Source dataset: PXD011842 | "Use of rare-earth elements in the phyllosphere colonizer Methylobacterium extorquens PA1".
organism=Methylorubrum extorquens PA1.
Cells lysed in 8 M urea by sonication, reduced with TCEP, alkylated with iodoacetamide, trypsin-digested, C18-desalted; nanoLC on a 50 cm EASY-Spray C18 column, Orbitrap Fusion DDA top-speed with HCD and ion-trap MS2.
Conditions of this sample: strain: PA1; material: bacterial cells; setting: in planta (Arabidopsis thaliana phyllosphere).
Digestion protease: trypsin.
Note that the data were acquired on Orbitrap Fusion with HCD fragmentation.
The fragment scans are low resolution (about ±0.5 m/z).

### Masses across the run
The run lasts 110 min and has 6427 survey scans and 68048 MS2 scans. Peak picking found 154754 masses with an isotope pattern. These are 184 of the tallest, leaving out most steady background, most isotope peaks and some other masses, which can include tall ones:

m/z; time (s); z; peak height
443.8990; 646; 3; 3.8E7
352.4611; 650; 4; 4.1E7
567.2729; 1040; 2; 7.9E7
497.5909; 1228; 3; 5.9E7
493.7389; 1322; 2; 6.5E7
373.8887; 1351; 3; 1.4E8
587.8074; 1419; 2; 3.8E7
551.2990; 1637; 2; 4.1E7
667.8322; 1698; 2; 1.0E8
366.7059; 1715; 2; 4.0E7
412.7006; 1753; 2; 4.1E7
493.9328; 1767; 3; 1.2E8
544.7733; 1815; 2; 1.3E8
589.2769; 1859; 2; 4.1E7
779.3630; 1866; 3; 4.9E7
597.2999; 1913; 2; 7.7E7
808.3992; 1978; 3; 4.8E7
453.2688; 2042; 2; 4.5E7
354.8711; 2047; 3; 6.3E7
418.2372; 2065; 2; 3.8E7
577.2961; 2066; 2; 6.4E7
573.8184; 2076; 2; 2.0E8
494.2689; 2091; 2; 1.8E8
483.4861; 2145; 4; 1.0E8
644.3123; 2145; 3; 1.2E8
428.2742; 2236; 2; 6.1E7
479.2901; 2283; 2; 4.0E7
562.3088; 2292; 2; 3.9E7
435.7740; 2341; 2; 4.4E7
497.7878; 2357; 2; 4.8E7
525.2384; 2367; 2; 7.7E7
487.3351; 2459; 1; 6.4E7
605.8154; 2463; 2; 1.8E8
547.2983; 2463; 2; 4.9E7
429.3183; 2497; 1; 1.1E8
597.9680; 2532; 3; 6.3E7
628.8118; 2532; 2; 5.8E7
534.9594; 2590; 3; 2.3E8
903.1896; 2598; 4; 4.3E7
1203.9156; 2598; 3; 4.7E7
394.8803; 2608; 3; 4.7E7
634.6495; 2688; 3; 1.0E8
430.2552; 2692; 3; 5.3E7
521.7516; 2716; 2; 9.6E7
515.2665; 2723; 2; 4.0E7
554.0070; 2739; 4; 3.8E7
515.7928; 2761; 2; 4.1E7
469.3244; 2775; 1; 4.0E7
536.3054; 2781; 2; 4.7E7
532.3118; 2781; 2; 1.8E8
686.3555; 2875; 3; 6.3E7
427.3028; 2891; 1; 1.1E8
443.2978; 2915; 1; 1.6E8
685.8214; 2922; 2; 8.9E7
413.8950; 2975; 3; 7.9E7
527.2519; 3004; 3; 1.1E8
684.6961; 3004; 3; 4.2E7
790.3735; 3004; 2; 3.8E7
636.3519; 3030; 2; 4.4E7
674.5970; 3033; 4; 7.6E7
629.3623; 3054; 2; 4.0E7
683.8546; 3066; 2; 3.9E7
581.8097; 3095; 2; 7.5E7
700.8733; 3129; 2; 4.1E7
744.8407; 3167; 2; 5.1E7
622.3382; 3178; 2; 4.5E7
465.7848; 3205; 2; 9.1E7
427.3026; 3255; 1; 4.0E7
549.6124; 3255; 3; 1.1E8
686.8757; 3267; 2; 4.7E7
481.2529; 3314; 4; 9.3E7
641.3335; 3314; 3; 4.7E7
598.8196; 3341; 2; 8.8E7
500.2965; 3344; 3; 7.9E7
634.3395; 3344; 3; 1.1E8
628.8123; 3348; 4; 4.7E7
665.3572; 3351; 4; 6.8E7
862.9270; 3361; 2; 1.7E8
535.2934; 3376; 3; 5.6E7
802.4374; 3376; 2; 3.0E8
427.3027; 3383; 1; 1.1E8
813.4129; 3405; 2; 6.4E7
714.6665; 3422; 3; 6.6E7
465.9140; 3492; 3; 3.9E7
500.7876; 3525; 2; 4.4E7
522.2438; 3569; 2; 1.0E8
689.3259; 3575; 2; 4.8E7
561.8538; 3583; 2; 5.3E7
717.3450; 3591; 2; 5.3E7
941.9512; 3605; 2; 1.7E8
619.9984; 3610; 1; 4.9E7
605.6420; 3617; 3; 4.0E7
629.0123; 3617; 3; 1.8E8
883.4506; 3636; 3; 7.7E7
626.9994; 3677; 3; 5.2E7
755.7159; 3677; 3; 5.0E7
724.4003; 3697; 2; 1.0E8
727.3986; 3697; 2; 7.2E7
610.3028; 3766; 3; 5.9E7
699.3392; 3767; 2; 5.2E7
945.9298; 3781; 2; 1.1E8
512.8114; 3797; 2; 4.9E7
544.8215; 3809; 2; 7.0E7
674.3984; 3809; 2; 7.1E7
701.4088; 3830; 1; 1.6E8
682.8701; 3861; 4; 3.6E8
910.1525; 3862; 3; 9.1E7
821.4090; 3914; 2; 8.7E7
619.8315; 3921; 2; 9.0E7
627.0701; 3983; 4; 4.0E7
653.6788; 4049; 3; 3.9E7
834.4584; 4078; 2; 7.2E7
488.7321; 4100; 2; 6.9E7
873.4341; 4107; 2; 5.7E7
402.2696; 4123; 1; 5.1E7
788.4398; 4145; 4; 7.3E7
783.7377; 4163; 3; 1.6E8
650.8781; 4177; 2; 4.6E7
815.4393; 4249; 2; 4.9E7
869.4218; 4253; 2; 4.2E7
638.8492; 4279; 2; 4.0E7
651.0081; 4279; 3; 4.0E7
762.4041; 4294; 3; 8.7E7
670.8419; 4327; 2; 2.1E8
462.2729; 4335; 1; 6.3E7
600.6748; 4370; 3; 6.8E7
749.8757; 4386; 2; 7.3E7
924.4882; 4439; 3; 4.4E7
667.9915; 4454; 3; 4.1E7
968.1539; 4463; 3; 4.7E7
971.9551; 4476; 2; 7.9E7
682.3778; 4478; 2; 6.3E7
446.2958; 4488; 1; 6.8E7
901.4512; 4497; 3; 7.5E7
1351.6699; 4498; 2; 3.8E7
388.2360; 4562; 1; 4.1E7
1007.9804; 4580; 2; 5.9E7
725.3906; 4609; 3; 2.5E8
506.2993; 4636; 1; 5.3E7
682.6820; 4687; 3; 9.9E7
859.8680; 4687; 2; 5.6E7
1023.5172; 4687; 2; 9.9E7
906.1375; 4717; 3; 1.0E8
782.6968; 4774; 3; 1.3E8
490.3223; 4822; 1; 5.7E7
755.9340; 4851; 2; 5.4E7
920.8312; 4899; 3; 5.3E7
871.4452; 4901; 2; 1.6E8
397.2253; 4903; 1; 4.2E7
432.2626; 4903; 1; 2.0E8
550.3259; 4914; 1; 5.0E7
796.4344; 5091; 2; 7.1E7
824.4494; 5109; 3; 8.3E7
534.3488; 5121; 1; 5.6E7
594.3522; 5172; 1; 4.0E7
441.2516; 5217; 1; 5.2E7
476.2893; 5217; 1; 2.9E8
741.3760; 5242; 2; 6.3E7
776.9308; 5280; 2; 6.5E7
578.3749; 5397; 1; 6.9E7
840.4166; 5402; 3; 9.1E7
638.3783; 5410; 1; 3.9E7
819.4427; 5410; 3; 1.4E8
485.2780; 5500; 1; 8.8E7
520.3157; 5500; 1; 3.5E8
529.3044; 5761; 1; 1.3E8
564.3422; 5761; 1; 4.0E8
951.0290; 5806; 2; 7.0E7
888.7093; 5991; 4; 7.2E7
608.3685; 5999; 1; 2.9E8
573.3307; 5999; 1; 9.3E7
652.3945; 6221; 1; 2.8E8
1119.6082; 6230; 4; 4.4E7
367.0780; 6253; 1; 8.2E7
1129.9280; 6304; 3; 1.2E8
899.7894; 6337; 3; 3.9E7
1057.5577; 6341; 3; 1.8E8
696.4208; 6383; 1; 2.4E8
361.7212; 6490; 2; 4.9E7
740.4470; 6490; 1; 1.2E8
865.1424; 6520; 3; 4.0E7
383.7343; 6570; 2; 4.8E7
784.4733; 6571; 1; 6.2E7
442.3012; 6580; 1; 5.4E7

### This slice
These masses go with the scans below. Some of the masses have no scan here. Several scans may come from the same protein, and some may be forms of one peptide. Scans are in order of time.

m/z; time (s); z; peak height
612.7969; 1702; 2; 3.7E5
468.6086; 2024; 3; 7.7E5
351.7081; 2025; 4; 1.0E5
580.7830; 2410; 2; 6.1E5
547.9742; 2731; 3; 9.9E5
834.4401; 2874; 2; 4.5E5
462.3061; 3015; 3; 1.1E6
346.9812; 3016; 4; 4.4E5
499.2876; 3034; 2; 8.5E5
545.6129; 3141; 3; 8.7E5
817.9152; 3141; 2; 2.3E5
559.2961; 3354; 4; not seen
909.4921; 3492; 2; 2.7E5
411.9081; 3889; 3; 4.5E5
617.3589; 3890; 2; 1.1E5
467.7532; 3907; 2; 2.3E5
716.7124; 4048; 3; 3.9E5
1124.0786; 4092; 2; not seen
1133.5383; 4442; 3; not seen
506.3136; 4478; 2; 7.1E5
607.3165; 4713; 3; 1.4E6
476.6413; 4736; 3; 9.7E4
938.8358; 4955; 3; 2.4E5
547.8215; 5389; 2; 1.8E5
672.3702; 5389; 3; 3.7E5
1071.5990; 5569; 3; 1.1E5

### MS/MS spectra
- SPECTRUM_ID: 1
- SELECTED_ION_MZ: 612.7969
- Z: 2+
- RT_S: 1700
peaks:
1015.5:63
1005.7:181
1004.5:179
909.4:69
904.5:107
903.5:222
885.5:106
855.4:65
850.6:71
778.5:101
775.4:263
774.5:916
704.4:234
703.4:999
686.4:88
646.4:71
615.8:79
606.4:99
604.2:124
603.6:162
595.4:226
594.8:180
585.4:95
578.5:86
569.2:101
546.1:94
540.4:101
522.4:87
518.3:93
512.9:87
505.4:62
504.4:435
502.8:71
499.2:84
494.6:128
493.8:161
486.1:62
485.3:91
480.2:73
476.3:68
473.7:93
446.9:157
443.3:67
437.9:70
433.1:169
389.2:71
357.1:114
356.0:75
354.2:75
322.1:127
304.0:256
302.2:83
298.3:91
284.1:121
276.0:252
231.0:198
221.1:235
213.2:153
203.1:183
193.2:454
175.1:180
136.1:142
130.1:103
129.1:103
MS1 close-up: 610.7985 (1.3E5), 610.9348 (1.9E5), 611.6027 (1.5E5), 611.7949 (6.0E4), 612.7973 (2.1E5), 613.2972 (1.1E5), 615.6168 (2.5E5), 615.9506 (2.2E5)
Identified fragments: imm. Y 136.1, y1+ 175.1, a2+ 193.2, b2-H2O+ 203.1, b2+ 221.1, y2+ 276.0, b3-H2O+ 304.0, b3+ 322.1, y3+ 389.2, b4-H2O+ 433.1, y8-H2O++ 443.3, y9++ 502.8, y4+ 518.3, b5+ 522.4, y5+ 646.4, y6-NH3+ 686.4, y6+ 703.4, y6+ isotope 704.4, y7+ 774.5, y7+ isotope 775.4, y8-H2O+ 885.5, y8+ 903.5, y8+ isotope 904.5, y9+ 1004.5
Peptide matches:
* GYTEAGQEITR	99%
From: 2-oxoglutarate-dependent ethylene/succinate-forming enzyme (BK022_21490, A0A1S1P1W7, Methylorubrum extorquens)

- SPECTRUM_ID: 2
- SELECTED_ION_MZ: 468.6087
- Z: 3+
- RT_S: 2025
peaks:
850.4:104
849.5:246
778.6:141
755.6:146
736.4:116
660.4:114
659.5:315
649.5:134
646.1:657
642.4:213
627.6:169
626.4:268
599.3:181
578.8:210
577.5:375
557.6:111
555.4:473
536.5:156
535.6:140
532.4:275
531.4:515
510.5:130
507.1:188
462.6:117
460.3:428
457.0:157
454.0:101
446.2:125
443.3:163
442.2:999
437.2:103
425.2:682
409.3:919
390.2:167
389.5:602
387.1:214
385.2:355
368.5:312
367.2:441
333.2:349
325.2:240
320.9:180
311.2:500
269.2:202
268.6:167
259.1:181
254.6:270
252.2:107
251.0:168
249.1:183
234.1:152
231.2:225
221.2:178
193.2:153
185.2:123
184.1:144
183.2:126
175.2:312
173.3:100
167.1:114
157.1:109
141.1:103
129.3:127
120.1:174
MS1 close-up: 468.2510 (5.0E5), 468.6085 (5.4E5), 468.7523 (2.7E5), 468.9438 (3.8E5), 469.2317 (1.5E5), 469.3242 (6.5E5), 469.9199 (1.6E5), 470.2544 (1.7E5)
Identified fragments: y1-H2O+ 157.1, y1+ 175.2, y3++ 193.2, b5++ 325.2, y3-H2O+ 367.2, y3+ 385.2, b6++ 389.5, b7++ 425.2, y4+ 442.2, y4+ isotope 443.3, b9++ 510.5, y5+ 555.4, y10++ 577.5, y6+ 626.4, y11++ 646.1, b5+ 649.5, b7+ 849.5, b7+ isotope 850.4
Peptide matches:
* LHREIEALGPIR	99%
From: DUF4336 domain-containing protein (KEC54_23285, A0AAX3WEF8, Methylorubrum extorquens)

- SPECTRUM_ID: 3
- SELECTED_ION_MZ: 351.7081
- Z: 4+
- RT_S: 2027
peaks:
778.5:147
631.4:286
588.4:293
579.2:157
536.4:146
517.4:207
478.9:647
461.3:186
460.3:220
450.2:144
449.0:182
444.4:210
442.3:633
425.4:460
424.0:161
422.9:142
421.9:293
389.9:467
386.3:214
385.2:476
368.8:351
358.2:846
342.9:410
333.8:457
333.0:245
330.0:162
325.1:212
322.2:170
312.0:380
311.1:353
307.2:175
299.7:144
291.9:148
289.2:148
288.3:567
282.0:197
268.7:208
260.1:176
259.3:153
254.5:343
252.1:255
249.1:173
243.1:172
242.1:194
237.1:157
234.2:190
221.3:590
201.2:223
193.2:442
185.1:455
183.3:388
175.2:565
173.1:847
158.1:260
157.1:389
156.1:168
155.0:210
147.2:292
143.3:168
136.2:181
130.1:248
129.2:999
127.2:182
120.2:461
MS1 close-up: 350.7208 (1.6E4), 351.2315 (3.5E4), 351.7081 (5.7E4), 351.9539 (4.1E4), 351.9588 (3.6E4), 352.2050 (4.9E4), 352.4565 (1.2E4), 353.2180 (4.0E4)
Same neutral mass as scan 2, at another charge and at about the same time. The peaks in common include that scan's b6++, b7++, y1+, y3+, y3++ and y4+.
Identified fragments: y1-H2O+ 157.1, y1+ 175.2, y3++ 193.2, b4++ 268.7, y2+ 288.3, y3+ 385.2, b6++ 389.9, b7++ 425.4, y4+ 442.3, b4+ 536.4, b5-H2O+ 631.4, b6+ 778.5
Peptide matches:
* LHREIEALGPIR	99%
From: DUF4336 domain-containing protein (KEC54_23285, A0AAX3WEF8, Methylorubrum extorquens)

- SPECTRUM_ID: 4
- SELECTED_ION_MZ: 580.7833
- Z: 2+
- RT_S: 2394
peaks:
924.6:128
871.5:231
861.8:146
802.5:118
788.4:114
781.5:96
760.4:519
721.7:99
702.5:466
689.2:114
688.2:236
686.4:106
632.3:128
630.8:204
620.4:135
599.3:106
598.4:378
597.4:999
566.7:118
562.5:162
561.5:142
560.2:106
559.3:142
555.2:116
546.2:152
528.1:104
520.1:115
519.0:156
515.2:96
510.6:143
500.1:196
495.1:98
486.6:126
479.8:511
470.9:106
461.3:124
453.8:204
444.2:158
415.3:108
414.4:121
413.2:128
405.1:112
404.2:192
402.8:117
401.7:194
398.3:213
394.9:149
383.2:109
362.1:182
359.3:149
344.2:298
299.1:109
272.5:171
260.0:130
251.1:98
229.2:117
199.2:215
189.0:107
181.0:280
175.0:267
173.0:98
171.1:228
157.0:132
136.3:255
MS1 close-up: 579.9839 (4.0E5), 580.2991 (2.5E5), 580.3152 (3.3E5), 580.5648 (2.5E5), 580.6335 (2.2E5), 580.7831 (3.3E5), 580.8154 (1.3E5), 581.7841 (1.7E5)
Identified fragments: imm. Y 136.3, y1-H2O+ 157.0, y1+ or a2+ 175.0, b4-H2O+ 383.2, y8++ 479.8, y4+ 500.1, b5-H2O+ 546.2, y5+ 597.4, y5+ isotope 598.4, y6+ 760.4, b8+ 871.5
Peptide matches:
* SDPTYPPLDR	99%
From: DUF4336 domain-containing protein (KEC54_23285, A0AAX3WEF8, Methylorubrum extorquens)

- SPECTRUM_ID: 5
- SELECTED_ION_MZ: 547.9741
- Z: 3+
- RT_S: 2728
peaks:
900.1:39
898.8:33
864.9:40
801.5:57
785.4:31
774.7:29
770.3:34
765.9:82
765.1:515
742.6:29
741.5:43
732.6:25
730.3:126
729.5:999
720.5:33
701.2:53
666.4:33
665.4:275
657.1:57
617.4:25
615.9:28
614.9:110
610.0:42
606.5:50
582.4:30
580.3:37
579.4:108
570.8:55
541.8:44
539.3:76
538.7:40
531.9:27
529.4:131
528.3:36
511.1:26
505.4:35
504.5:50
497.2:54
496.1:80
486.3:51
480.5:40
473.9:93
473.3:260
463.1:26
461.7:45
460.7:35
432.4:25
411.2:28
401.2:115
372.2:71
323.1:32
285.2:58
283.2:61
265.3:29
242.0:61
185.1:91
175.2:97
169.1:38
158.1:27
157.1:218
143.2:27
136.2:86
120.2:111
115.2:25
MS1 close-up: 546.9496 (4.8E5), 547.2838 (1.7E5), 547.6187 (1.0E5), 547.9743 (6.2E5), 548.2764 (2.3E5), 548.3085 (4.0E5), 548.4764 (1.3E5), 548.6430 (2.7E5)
Identified fragments: imm. Y 136.2, a2+ or y1-H2O+ 157.1, y1+ 175.2, b2+ 185.1, b3+ 242.0, y8++ 473.3, y10++ 579.4, b7+ 582.4, y11++ 614.9, y12++ 665.4, y14++ 729.5, y15++ 765.1
Peptide matches:
* IAGATAPDGRAPIYLR	99%
From: DUF4336 domain-containing protein (KEC54_23285, A0AAX3WEF8, Methylorubrum extorquens)

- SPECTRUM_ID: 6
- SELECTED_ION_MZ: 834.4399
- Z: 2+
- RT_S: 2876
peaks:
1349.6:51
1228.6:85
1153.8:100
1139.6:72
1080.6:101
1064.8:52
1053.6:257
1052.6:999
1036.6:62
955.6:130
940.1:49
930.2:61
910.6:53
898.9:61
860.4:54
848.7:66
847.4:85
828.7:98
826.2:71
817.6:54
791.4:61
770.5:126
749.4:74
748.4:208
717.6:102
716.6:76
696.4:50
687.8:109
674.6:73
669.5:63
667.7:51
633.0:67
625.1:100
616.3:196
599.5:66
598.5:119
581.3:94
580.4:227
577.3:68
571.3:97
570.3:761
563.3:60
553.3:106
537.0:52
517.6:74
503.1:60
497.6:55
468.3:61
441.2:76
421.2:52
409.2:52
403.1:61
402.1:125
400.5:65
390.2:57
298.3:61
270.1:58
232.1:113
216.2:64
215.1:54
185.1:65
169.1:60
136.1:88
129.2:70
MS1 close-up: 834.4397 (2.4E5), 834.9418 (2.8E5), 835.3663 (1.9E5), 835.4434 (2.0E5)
Identified fragments: y2-NH3+ 215.1, y2+ 232.1, b3-NH3+ 270.1, b4+ 402.1, y5-NH3+ 553.3, y5+ 570.3, y5+ isotope 571.3, y11++ 577.3, b6+ 616.3, y12-H2O++ 625.1, y6+ 669.5, b7-NH3+ 696.4, y14++ 748.4, y7+ 770.5, y9+ 955.6, y10+ 1052.6, y10+ isotope 1053.6, b11-H2O+ 1080.6, y11+ 1153.8
Peptide matches:
* TANDLTPGQTVPLQGR	99%
From: Putative TonB-dependent siderophore receptor (TK0001_1338, A0A2N9ALA0, Methylorubrum extorquens)

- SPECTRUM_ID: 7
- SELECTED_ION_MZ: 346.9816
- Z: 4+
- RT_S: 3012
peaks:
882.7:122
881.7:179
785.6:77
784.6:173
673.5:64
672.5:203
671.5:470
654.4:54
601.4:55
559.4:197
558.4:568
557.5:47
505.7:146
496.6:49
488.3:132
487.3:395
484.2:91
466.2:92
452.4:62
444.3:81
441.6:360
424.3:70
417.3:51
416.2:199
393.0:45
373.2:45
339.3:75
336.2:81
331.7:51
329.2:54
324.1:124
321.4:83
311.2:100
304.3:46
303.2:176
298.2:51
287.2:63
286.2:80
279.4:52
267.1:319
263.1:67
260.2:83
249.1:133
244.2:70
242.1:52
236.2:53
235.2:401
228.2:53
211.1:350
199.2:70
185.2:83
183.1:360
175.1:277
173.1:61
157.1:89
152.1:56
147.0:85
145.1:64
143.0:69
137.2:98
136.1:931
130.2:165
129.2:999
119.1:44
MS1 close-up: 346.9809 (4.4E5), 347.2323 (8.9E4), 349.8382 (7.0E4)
Identified fragments: imm. Y 136.1, y2++ 152.1, y1-H2O+ 157.1, y1+ 175.1, a2+ 249.1, y2-NH3+ 286.2, y2+ 303.2, y6++ 336.2, y7++ 393.0, y3+ 416.2, y3+ isotope 417.3, y8++ 441.6, y4+ 487.3, y4+ isotope 488.3, y9++ 505.7, y5+ 558.4, y5+ isotope 559.4, b5+ 601.4, y6-NH3+ 654.4, y6+ 671.5, y6+ isotope 672.5, y7+ 784.6, y7+ isotope 785.6, y8+ 881.7, y8+ isotope 882.7
Peptide matches:
* IYVKPLLAALKR	99%
From: Phosphoribosylformylglycinamidine cyclo-ligase (purM, A0AAX3WL74, Methylorubrum extorquens)

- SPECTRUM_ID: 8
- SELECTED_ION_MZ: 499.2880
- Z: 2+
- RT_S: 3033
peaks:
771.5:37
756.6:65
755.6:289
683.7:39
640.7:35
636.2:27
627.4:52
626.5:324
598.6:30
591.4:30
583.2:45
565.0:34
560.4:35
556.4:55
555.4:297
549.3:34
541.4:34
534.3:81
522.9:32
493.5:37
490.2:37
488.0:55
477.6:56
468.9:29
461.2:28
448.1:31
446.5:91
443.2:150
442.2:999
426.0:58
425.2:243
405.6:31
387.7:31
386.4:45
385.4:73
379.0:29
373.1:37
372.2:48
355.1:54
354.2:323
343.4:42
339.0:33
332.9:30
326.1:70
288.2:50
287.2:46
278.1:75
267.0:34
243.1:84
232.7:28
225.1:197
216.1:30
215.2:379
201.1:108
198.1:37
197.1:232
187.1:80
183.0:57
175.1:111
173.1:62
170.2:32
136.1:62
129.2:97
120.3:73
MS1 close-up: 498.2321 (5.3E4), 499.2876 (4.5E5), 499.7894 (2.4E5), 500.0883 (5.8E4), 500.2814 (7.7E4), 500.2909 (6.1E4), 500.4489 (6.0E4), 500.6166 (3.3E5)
Against scan 3, the neutral mass is about 406.24 Da lighter. Shared peaks include scan 3's y1+, y2+, y3+ and y4+. Shifted by that mass: that scan's b6+ to 372.2 (b3+ here).
Identified fragments: y1+ 175.1, a2+ 215.2, b2-H2O+ 225.1, b2+ 243.1, y2+ 288.2, b3-H2O+ 354.2, b3-H2O+ isotope 355.1, b3+ 372.2, y3+ 385.4, b4-H2O+ or y4-NH3+ 425.2, y4+ 442.2, y5+ 555.4, y6+ 626.5, y6+ isotope 627.4, y7+ 755.6, y7+ isotope 756.6
Peptide matches:
* EIEALGPIR	99%
From: DUF4336 domain-containing protein (KEC54_23285, A0AAX3WEF8, Methylorubrum extorquens)

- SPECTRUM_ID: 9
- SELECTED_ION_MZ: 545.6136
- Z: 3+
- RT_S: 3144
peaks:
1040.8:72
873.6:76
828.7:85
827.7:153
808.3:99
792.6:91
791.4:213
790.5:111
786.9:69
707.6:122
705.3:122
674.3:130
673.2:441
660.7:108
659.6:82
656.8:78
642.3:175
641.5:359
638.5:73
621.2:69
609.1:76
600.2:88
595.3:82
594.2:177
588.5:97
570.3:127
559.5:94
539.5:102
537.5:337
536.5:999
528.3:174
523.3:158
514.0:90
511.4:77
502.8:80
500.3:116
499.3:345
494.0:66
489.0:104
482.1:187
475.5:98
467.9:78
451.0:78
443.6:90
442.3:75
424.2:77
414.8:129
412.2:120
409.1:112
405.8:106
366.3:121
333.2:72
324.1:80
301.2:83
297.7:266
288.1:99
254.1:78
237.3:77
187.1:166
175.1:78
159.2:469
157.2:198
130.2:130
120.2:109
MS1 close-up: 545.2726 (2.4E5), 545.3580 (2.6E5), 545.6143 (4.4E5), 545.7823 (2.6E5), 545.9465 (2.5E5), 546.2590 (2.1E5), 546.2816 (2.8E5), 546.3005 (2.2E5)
Identified fragments: y1-H2O+ 157.2, imm. W 159.2, y1+ 175.1, y2+ 288.1, b5++ 297.7, b8-H2O++ 489.0, y4+ 499.3, y4+ isotope 500.3, b4+ 523.3, y5+ 570.3, b5+ 594.2, b5+ isotope 595.3, y11++ 621.2, y6+ 641.5, b7+ 808.3, y7+ 827.7, y7+ isotope 828.7
Peptide matches:
* HC[Carbamidomethyl]PQALTWAAPNLR	99%
From: DUF4336 domain-containing protein (KEC54_23285, A0AAX3WEF8, Methylorubrum extorquens)

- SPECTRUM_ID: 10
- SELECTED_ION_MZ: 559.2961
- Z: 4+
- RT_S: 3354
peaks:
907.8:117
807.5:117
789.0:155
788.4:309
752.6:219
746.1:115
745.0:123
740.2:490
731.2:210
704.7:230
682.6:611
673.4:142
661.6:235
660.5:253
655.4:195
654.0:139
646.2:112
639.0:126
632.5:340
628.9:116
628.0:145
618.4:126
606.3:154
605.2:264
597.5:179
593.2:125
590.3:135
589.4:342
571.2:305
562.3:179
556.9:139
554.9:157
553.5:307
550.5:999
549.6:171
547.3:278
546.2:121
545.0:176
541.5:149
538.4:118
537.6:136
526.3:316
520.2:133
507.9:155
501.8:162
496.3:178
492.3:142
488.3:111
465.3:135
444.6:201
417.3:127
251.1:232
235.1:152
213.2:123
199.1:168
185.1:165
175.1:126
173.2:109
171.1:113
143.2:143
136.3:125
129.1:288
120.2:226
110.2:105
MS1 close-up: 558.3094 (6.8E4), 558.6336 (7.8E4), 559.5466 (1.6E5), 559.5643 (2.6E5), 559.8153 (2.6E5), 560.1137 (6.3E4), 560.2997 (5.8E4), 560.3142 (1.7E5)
Identified fragments: y1+ 175.1, b2+ 251.1, prec-H2O++++ 554.9, y4+ 618.4, b6+ 632.5, y9++ 655.4, b13++ 745.0, y11++ 752.6, b8+ 788.4
Peptide matches:
* HLVAPNVGHWTYLKEWQR	75%
From: DUF4336 domain-containing protein (KEC54_23285, A0AAX3WEF8, Methylorubrum extorquens), if the peptide is right

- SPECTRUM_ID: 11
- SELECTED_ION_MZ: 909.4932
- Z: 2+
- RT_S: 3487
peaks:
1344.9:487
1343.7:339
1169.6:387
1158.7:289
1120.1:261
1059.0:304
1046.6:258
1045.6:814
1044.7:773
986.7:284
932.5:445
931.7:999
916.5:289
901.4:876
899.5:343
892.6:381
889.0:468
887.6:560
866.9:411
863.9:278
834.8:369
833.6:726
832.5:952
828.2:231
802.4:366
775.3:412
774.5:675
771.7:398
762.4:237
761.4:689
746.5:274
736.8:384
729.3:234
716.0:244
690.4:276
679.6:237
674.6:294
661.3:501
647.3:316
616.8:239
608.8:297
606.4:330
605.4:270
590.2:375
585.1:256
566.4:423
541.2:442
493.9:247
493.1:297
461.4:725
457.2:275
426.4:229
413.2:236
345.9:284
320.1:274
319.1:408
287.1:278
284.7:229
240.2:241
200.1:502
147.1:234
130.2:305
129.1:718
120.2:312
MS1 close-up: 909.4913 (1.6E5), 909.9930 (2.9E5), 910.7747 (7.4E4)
Identified fragments: imm. F 120.2, y1-H2O+ 129.1, y1+ 147.1, b5-H2O+ or y10-H2O++ 457.2, y5+ 461.4, b7+ 661.3, b14++ 679.6, y7+ 690.4, y15++ 736.8, a8+ 746.5, y8+ 761.4, y8+ isotope 762.4, b8+ 774.5, y9+ 832.5, b9+ 887.6, y10+ 931.7, b10+ 986.7, y11+ 1044.7, y14+ 1343.7
Peptide matches:
* AAGFKDAILVAANDGVGTK	99%
From: Phosphoribosylformylglycinamidine cyclo-ligase (purM, A0AAX3WL74, Methylorubrum extorquens)

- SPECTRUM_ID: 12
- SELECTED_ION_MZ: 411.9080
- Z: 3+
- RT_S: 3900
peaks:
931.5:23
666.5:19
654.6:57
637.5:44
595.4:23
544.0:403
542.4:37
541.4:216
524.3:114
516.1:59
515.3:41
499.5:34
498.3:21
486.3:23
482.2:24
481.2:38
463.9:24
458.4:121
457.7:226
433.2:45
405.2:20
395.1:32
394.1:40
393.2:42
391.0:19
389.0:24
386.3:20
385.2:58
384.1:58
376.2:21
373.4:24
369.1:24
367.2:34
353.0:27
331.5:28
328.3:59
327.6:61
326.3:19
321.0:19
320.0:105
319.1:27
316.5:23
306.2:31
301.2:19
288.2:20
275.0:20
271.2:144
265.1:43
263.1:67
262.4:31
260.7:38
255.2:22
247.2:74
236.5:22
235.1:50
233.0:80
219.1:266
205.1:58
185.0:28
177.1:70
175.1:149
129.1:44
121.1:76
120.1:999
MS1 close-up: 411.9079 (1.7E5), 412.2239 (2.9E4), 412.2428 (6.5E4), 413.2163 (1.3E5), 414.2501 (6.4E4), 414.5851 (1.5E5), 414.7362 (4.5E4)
Identified fragments: imm. F 120.1, y1+ 175.1, a2+ 177.1, b2+ 205.1, y5+++ 219.1, y4++ 271.2, b3+ 320.0, y7++ 457.7, y8++ 515.3, y4-NH3+ 524.3, y4+ 541.4, y4+ isotope 542.4, y9++ 544.0, y5+ 654.6
Peptide matches:
* FGDFIIPIRR	99%
From: Rubrerythrin family protein (BK022_25060, A0A1S1P0E8, Methylorubrum extorquens)

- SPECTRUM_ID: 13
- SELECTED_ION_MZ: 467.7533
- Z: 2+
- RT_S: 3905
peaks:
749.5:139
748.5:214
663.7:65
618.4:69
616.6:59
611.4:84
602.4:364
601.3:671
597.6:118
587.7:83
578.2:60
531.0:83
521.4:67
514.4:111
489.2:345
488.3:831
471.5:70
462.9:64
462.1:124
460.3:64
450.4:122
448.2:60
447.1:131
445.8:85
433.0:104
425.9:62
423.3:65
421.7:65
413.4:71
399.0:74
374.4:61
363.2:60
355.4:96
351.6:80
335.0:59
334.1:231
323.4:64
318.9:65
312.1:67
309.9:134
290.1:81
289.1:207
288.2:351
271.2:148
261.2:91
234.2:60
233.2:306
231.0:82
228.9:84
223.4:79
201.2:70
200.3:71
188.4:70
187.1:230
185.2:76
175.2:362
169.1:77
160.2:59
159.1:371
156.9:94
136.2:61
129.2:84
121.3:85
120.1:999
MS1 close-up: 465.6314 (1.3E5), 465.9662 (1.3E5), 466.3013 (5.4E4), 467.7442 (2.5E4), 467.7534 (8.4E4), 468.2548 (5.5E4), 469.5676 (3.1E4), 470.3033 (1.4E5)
Identified fragments: imm. F 120.1, a2+ 159.1, b2-H2O+ 169.1, y1+ 175.2, b2+ 187.1, y2-NH3+ 271.2, y2+ 288.2, b3+ 334.1, b4+ 447.1, y4+ 488.3, y4+ isotope 489.2, y5+ 601.3, y6+ 748.5
Peptide matches:
* DAFLAELR	99%
From: 2-oxoglutarate-dependent ethylene/succinate-forming enzyme (BK022_21490, A0A1S1P1W7, Methylorubrum extorquens)

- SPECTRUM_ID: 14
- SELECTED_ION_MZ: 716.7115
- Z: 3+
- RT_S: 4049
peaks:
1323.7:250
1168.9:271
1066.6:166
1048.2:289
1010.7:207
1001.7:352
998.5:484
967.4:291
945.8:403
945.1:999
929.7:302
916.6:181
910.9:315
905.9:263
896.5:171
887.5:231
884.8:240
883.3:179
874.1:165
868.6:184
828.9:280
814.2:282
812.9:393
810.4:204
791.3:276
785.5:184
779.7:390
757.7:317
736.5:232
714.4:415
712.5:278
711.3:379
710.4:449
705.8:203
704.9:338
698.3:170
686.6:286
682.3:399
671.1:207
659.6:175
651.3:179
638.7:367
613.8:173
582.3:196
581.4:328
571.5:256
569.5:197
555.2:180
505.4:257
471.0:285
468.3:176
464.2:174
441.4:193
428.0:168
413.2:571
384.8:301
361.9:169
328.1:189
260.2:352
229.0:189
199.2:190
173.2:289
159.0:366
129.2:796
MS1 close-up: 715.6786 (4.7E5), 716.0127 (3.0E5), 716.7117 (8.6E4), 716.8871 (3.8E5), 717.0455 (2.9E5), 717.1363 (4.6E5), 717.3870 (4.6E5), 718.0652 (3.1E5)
Identified fragments: y1-H2O+ 129.2, b2+ 173.2, y2+ 260.2, b8++ 413.2, b4-NH3+ 468.3, y19+++ 659.6, b7+ 710.4, b16++ 757.7, b17++ 814.2, a9+ 868.6, b18++ 887.5, y8+ or b9+ 896.5, y18++ 910.9, b19++ 945.1, b20++ 1001.7, y10+ 1010.7, y13+ 1323.7
Peptide matches:
* ATRRPGADAEIGGFGGLFDLK	99%
From: Phosphoribosylformylglycinamidine cyclo-ligase (purM, A0AAX3WL74, Methylorubrum extorquens)

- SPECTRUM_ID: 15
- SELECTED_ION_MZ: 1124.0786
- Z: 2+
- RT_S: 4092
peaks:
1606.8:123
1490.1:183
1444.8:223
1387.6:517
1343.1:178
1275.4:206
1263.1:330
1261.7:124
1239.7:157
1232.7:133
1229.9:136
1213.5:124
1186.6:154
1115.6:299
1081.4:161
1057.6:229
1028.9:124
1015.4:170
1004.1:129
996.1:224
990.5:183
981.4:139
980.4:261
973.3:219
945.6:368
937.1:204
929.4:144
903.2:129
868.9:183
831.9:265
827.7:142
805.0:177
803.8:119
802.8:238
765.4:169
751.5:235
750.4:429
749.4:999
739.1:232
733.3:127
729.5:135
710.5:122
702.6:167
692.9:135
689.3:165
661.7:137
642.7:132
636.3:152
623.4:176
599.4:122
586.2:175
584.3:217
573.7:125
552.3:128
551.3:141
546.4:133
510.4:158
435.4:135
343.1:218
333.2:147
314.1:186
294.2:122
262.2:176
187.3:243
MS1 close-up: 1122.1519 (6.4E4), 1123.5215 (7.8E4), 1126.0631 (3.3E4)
Identified fragments: y2+ 262.2, y3+ 333.2, b4+ 343.1, b7-H2O+ 510.4, b8-H2O+ 623.4, y7+ 749.4, y7+ isotope 750.4, b12+ 1015.4, y13+ 1232.7, y17+ 1606.8
Peptide matches:
* GATLGGALYGPGGAQGAVPGYVASR	90%
From: Putative TonB-dependent siderophore receptor (TK0001_1338, A0A2N9ALA0, Methylorubrum extorquens)

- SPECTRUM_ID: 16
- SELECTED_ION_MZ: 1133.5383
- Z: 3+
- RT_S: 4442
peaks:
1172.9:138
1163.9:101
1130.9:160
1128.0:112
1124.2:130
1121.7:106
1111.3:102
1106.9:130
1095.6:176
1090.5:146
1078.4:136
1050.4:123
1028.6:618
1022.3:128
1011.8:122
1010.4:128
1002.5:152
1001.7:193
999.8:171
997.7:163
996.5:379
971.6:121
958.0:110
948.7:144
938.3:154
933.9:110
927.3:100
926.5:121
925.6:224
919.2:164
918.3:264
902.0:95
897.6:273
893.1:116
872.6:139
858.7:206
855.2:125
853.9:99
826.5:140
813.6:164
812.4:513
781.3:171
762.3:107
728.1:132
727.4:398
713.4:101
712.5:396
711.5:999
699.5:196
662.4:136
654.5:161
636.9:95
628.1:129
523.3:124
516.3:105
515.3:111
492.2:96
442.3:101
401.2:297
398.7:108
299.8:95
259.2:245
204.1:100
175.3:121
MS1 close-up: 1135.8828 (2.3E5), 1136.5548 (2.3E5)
Identified fragments: nothing assigned
Peptide matches: none found

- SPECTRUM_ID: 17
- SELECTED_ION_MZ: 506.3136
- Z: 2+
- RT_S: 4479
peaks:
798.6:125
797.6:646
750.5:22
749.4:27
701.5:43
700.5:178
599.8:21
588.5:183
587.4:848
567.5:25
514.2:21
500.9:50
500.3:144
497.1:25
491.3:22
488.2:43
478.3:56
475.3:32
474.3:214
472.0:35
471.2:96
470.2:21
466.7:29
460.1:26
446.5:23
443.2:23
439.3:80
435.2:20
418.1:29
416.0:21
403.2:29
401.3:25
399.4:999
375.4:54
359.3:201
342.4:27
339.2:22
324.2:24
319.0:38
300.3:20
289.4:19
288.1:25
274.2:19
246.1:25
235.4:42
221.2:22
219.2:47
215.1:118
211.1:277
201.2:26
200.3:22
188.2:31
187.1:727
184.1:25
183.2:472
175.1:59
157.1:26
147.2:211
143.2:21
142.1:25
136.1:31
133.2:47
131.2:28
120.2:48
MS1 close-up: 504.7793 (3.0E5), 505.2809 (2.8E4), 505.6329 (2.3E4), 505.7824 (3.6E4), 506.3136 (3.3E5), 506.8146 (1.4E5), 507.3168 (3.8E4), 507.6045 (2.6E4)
Identified fragments: y1-H2O+ 157.1, y1+ 175.1, a2+ 187.1, b2+ 215.1, y2+ 246.1, y3+ 359.3, y7++ 399.4, y4+ 474.3, y4+ isotope 475.3, y5+ 587.4, y5+ isotope 588.5, y6+ 700.5, y6+ isotope 701.5, y7+ 797.6, y7+ isotope 798.6
Peptide matches:
* TLPILDLAR	99%
From: 2-oxoglutarate-dependent ethylene/succinate-forming enzyme (BK022_21490, A0A1S1P1W7, Methylorubrum extorquens)

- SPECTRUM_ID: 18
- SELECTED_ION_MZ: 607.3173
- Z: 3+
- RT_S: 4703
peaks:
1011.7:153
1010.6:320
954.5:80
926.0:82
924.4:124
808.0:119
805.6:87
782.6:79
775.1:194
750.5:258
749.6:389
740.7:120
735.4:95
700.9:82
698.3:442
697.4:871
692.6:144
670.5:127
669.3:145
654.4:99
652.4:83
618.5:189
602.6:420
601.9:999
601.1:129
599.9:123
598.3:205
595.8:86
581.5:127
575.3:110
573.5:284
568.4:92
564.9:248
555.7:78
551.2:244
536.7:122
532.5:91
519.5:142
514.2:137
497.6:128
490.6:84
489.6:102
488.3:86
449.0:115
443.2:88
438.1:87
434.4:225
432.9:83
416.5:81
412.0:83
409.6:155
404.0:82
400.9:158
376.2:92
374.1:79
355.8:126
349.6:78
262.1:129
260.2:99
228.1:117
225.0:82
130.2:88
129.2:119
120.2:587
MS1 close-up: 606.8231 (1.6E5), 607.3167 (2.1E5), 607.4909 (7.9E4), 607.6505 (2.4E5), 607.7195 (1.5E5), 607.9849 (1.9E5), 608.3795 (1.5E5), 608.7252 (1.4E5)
Identified fragments: imm. F 120.2, a1+ or y1-H2O+ 129.2, y2+ 260.2, b7++ 349.6, b9++ 434.4, y8++ 449.0, b11++ 536.7, b12++ 564.9, b6+ 568.4, y6+ 692.6, b7+ 697.4, b7+ isotope 698.3, y7+ 749.6, a8+ 782.6, b10+ 924.4, y10+ 1010.6, y10+ isotope 1011.7
Peptide matches:
* RPGADAEIGGFGGLFDLK	99%
From: Phosphoribosylformylglycinamidine cyclo-ligase (purM, A0AAX3WL74, Methylorubrum extorquens)

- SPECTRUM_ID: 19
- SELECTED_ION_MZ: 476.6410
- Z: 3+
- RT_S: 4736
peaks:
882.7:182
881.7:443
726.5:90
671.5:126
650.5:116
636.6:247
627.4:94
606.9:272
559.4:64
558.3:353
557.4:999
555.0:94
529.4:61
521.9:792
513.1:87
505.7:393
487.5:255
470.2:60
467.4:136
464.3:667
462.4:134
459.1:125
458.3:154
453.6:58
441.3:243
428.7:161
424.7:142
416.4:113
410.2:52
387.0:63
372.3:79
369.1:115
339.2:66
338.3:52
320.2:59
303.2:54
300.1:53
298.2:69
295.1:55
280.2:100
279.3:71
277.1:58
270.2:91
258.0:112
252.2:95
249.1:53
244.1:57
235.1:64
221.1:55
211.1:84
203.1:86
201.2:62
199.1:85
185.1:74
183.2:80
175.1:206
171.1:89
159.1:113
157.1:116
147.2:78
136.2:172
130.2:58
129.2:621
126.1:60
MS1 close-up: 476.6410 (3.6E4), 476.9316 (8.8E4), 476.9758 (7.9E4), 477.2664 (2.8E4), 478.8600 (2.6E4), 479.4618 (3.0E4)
Relative to scan 7, this peptide measures about 43.00 Da heavier. Recurring here: scan 7's y1+, y2+, y3+, y4+, y6+, y8+, y8++ and y9++.
Identified fragments: a1+ 129.2, imm. Y 136.2, b1+ 157.1, y1+ 175.1, y2+ 303.2, b2+ 320.2, y3+ 416.4, y11+++ 424.7, y8++ 441.3, b8-H2O++ 462.4, y4+ 487.5, y9++ 505.7, b4-H2O+ 529.4, b11++ or b5-NH3+ 627.4, y11++ 636.6, y6+ 671.5, y8+ 881.7, y8+ isotope 882.7
Peptide matches:
* [Carbamyl]-IYVKPLLAALKR	85%
From: Phosphoribosylformylglycinamidine cyclo-ligase (purM, A0AAX3WL74, Methylorubrum extorquens)

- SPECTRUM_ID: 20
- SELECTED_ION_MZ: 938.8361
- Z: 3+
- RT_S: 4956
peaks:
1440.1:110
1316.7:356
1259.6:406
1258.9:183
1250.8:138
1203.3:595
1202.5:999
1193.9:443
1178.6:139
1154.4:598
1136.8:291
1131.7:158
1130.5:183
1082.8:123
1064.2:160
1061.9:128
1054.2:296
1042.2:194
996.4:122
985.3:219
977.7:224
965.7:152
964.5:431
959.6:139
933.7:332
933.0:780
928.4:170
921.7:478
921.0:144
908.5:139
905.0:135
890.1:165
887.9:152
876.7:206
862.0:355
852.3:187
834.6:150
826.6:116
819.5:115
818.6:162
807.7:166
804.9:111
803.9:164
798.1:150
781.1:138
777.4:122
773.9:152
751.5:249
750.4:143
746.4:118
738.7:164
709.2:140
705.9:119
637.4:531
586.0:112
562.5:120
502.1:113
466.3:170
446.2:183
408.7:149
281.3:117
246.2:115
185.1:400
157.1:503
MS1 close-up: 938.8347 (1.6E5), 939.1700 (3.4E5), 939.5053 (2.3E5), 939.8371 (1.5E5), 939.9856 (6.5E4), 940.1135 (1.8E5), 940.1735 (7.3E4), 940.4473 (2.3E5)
Identified fragments: a2+ or y1-H2O+ 157.1, b2+ 185.1, y3+ 466.3, y5+ 637.4, y6+ 750.4, prec-H2O+++ 933.0, y8+ 964.5, y8+ isotope 965.7, y21++ 1202.5, y22++ 1259.6
Peptide matches:
* ALINPSLSWRPSADTQLTIIGNYQR	90%
From: Putative TonB-dependent siderophore receptor (TK0001_1338, A0A2N9ALA0, Methylorubrum extorquens)

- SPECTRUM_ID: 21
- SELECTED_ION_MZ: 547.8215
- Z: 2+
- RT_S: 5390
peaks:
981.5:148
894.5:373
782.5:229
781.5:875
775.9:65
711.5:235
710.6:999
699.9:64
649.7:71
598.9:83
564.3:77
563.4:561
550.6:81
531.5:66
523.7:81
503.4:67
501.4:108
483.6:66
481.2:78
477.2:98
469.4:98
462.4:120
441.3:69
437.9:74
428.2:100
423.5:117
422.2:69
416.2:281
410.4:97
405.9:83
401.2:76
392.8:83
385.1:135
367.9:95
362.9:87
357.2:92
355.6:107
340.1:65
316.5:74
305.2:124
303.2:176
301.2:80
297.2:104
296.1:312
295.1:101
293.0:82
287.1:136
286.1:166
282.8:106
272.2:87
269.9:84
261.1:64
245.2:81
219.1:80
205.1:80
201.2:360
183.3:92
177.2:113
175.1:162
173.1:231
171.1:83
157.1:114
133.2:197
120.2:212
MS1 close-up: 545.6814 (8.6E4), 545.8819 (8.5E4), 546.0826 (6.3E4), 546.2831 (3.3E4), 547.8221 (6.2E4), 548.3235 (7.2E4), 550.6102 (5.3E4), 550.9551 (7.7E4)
Identified fragments: imm. F 120.2, y1-H2O+ 157.1, a2+ 173.1, y1+ 175.1, b2+ 201.2, a3+ or y3-NH3+ 286.1, b3-H2O+ 296.1, y3+ 303.2, a4+ 357.2, b4+ 385.1, y4+ 416.2, y5+ 563.4, y5+ isotope 564.3, y6+ 710.6, y6+ isotope 711.5, y7+ 781.5, y7+ isotope 782.5, y8+ 894.5, y9+ 981.5
Peptide matches:
* LSIAFFLGAR	99%
From: 2-oxoglutarate-dependent ethylene/succinate-forming enzyme (BK022_21490, A0A1S1P1W7, Methylorubrum extorquens)

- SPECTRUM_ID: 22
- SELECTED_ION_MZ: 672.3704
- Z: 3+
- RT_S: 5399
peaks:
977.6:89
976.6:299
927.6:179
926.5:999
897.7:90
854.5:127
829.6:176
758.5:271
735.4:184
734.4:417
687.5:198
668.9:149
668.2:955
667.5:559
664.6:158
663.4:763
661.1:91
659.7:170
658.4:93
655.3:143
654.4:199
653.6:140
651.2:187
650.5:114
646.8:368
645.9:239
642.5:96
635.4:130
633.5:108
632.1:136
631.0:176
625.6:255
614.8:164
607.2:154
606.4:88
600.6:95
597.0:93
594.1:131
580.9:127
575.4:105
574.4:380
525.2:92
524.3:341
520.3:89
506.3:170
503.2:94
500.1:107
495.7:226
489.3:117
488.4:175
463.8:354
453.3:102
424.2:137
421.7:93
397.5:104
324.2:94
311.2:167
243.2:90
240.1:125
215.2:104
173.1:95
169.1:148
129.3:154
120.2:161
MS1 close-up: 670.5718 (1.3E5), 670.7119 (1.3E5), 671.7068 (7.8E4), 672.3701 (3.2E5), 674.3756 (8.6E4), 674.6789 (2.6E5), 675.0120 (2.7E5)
Identified fragments: b3+ 324.2, y9++ 463.8, y4+ 503.2, b5-H2O+ 506.3, y10++ 520.3, b5+ 524.3, b5+ isotope 525.2, y5+ 574.4, y5+ isotope 575.4, b11++ 594.1, y6+ 687.5, b7+ 734.4, b7+ isotope 735.4, y7+ 758.5, y8+ 829.6, y9+ 926.5, y9+ isotope 927.6, b9+ 976.6, b9+ isotope 977.6
Peptide matches:
* HDATVPLLELPAALAEQAR	99%
From: 2-oxoglutarate-dependent ethylene/succinate-forming enzyme (BK022_21490, A0A1S1P1W7, Methylorubrum extorquens)

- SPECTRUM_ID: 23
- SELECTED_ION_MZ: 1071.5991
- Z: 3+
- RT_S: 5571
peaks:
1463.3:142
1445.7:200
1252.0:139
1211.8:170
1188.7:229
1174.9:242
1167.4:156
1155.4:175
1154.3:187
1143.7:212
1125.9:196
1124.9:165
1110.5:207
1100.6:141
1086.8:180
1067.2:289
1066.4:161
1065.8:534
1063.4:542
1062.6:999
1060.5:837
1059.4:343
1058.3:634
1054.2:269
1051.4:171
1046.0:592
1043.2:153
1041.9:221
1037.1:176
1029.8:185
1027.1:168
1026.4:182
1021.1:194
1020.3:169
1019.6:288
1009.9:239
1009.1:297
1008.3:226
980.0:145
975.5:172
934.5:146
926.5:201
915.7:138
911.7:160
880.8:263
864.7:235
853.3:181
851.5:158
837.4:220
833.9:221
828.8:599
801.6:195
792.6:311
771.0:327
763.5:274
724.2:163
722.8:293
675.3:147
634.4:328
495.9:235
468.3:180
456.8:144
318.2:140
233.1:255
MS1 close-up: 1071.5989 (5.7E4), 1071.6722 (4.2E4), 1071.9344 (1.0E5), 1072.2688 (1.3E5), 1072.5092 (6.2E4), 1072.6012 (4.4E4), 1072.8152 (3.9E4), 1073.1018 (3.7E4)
Identified fragments: nothing assigned
Peptide matches: unknown

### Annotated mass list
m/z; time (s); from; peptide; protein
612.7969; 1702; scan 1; GYTEAGQEITR; 2-oxoglutarate-dependent ethylene/succinate-forming enzyme (A0A1S1P1W7)
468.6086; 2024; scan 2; LHREIEALGPIR; DUF4336 domain-containing protein (A0AAX3WEF8)
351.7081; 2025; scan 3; LHREIEALGPIR; DUF4336 domain-containing protein (A0AAX3WEF8)
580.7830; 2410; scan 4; SDPTYPPLDR; DUF4336 domain-containing protein (A0AAX3WEF8)
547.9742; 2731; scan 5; IAGATAPDGRAPIYLR; DUF4336 domain-containing protein (A0AAX3WEF8)
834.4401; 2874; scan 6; TANDLTPGQTVPLQGR; Putative TonB-dependent siderophore receptor (A0A2N9ALA0)
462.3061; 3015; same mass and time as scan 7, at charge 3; IYVKPLLAALKR; purM
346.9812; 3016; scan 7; IYVKPLLAALKR; purM
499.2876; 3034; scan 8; EIEALGPIR; DUF4336 domain-containing protein (A0AAX3WEF8)
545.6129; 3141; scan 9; HC[Carbamidomethyl]PQALTWAAPNLR; DUF4336 domain-containing protein (A0AAX3WEF8)
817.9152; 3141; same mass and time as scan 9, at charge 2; HC[Carbamidomethyl]PQALTWAAPNLR; DUF4336 domain-containing protein (A0AAX3WEF8)
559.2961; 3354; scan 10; HLVAPNVGHWTYLKEWQR (uncertain); DUF4336 domain-containing protein (A0AAX3WEF8), if the peptide is right
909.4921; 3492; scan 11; AAGFKDAILVAANDGVGTK; purM
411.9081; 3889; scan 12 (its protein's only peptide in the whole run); FGDFIIPIRR; Rubrerythrin family protein (A0A1S1P0E8) (rests on one peptide)
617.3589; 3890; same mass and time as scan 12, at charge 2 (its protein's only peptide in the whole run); FGDFIIPIRR; Rubrerythrin family protein (A0A1S1P0E8) (rests on one peptide)
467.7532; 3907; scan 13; DAFLAELR; 2-oxoglutarate-dependent ethylene/succinate-forming enzyme (A0A1S1P1W7)
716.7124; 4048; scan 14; ATRRPGADAEIGGFGGLFDLK; purM
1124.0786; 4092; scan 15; GATLGGALYGPGGAQGAVPGYVASR; Putative TonB-dependent siderophore receptor (A0A2N9ALA0)
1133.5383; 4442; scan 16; unknown; -
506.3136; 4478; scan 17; TLPILDLAR; 2-oxoglutarate-dependent ethylene/succinate-forming enzyme (A0A1S1P1W7)
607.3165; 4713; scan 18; RPGADAEIGGFGGLFDLK; purM
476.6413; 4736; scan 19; [Carbamyl]-IYVKPLLAALKR; purM
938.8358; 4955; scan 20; ALINPSLSWRPSADTQLTIIGNYQR; Putative TonB-dependent siderophore receptor (A0A2N9ALA0)
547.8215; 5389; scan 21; LSIAFFLGAR; 2-oxoglutarate-dependent ethylene/succinate-forming enzyme (A0A1S1P1W7)
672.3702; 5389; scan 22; HDATVPLLELPAALAEQAR; 2-oxoglutarate-dependent ethylene/succinate-forming enzyme (A0A1S1P1W7)
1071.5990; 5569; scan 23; unknown; -

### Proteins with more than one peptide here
- Scans 1, 13, 17, 21 and 22: 5 peptides of 2-oxoglutarate-dependent ethylene/succinate-forming enzyme (BK022_21490, A0A1S1P1W7, Methylorubrum extorquens). These scans cover residues 4-12, 21-28, 80-90 and 267-295 of its 301 residues.
- Scans 2, 3, 4, 5, 8 and 9: 5 peptides of DUF4336 domain-containing protein (KEC54_23285, A0AAX3WEF8, Methylorubrum extorquens). These scans cover residues 2-11, 60-71, 90-103 and 179-194 of its 244 residues. Scan 10 may belong here too.
- Scans 6, 15 and 20: 3 peptides of Putative TonB-dependent siderophore receptor (TK0001_1338, A0A2N9ALA0, Methylorubrum extorquens). These scans cover residues 61-85, 268-292 and 658-673 of its 785 residues.
- Scans 7, 11, 14, 18 and 19: 4 peptides of Phosphoribosylformylglycinamidine cyclo-ligase (purM, A0AAX3WL74, Methylorubrum extorquens). These scans cover residues 34-73 and 233-244 of its 355 residues.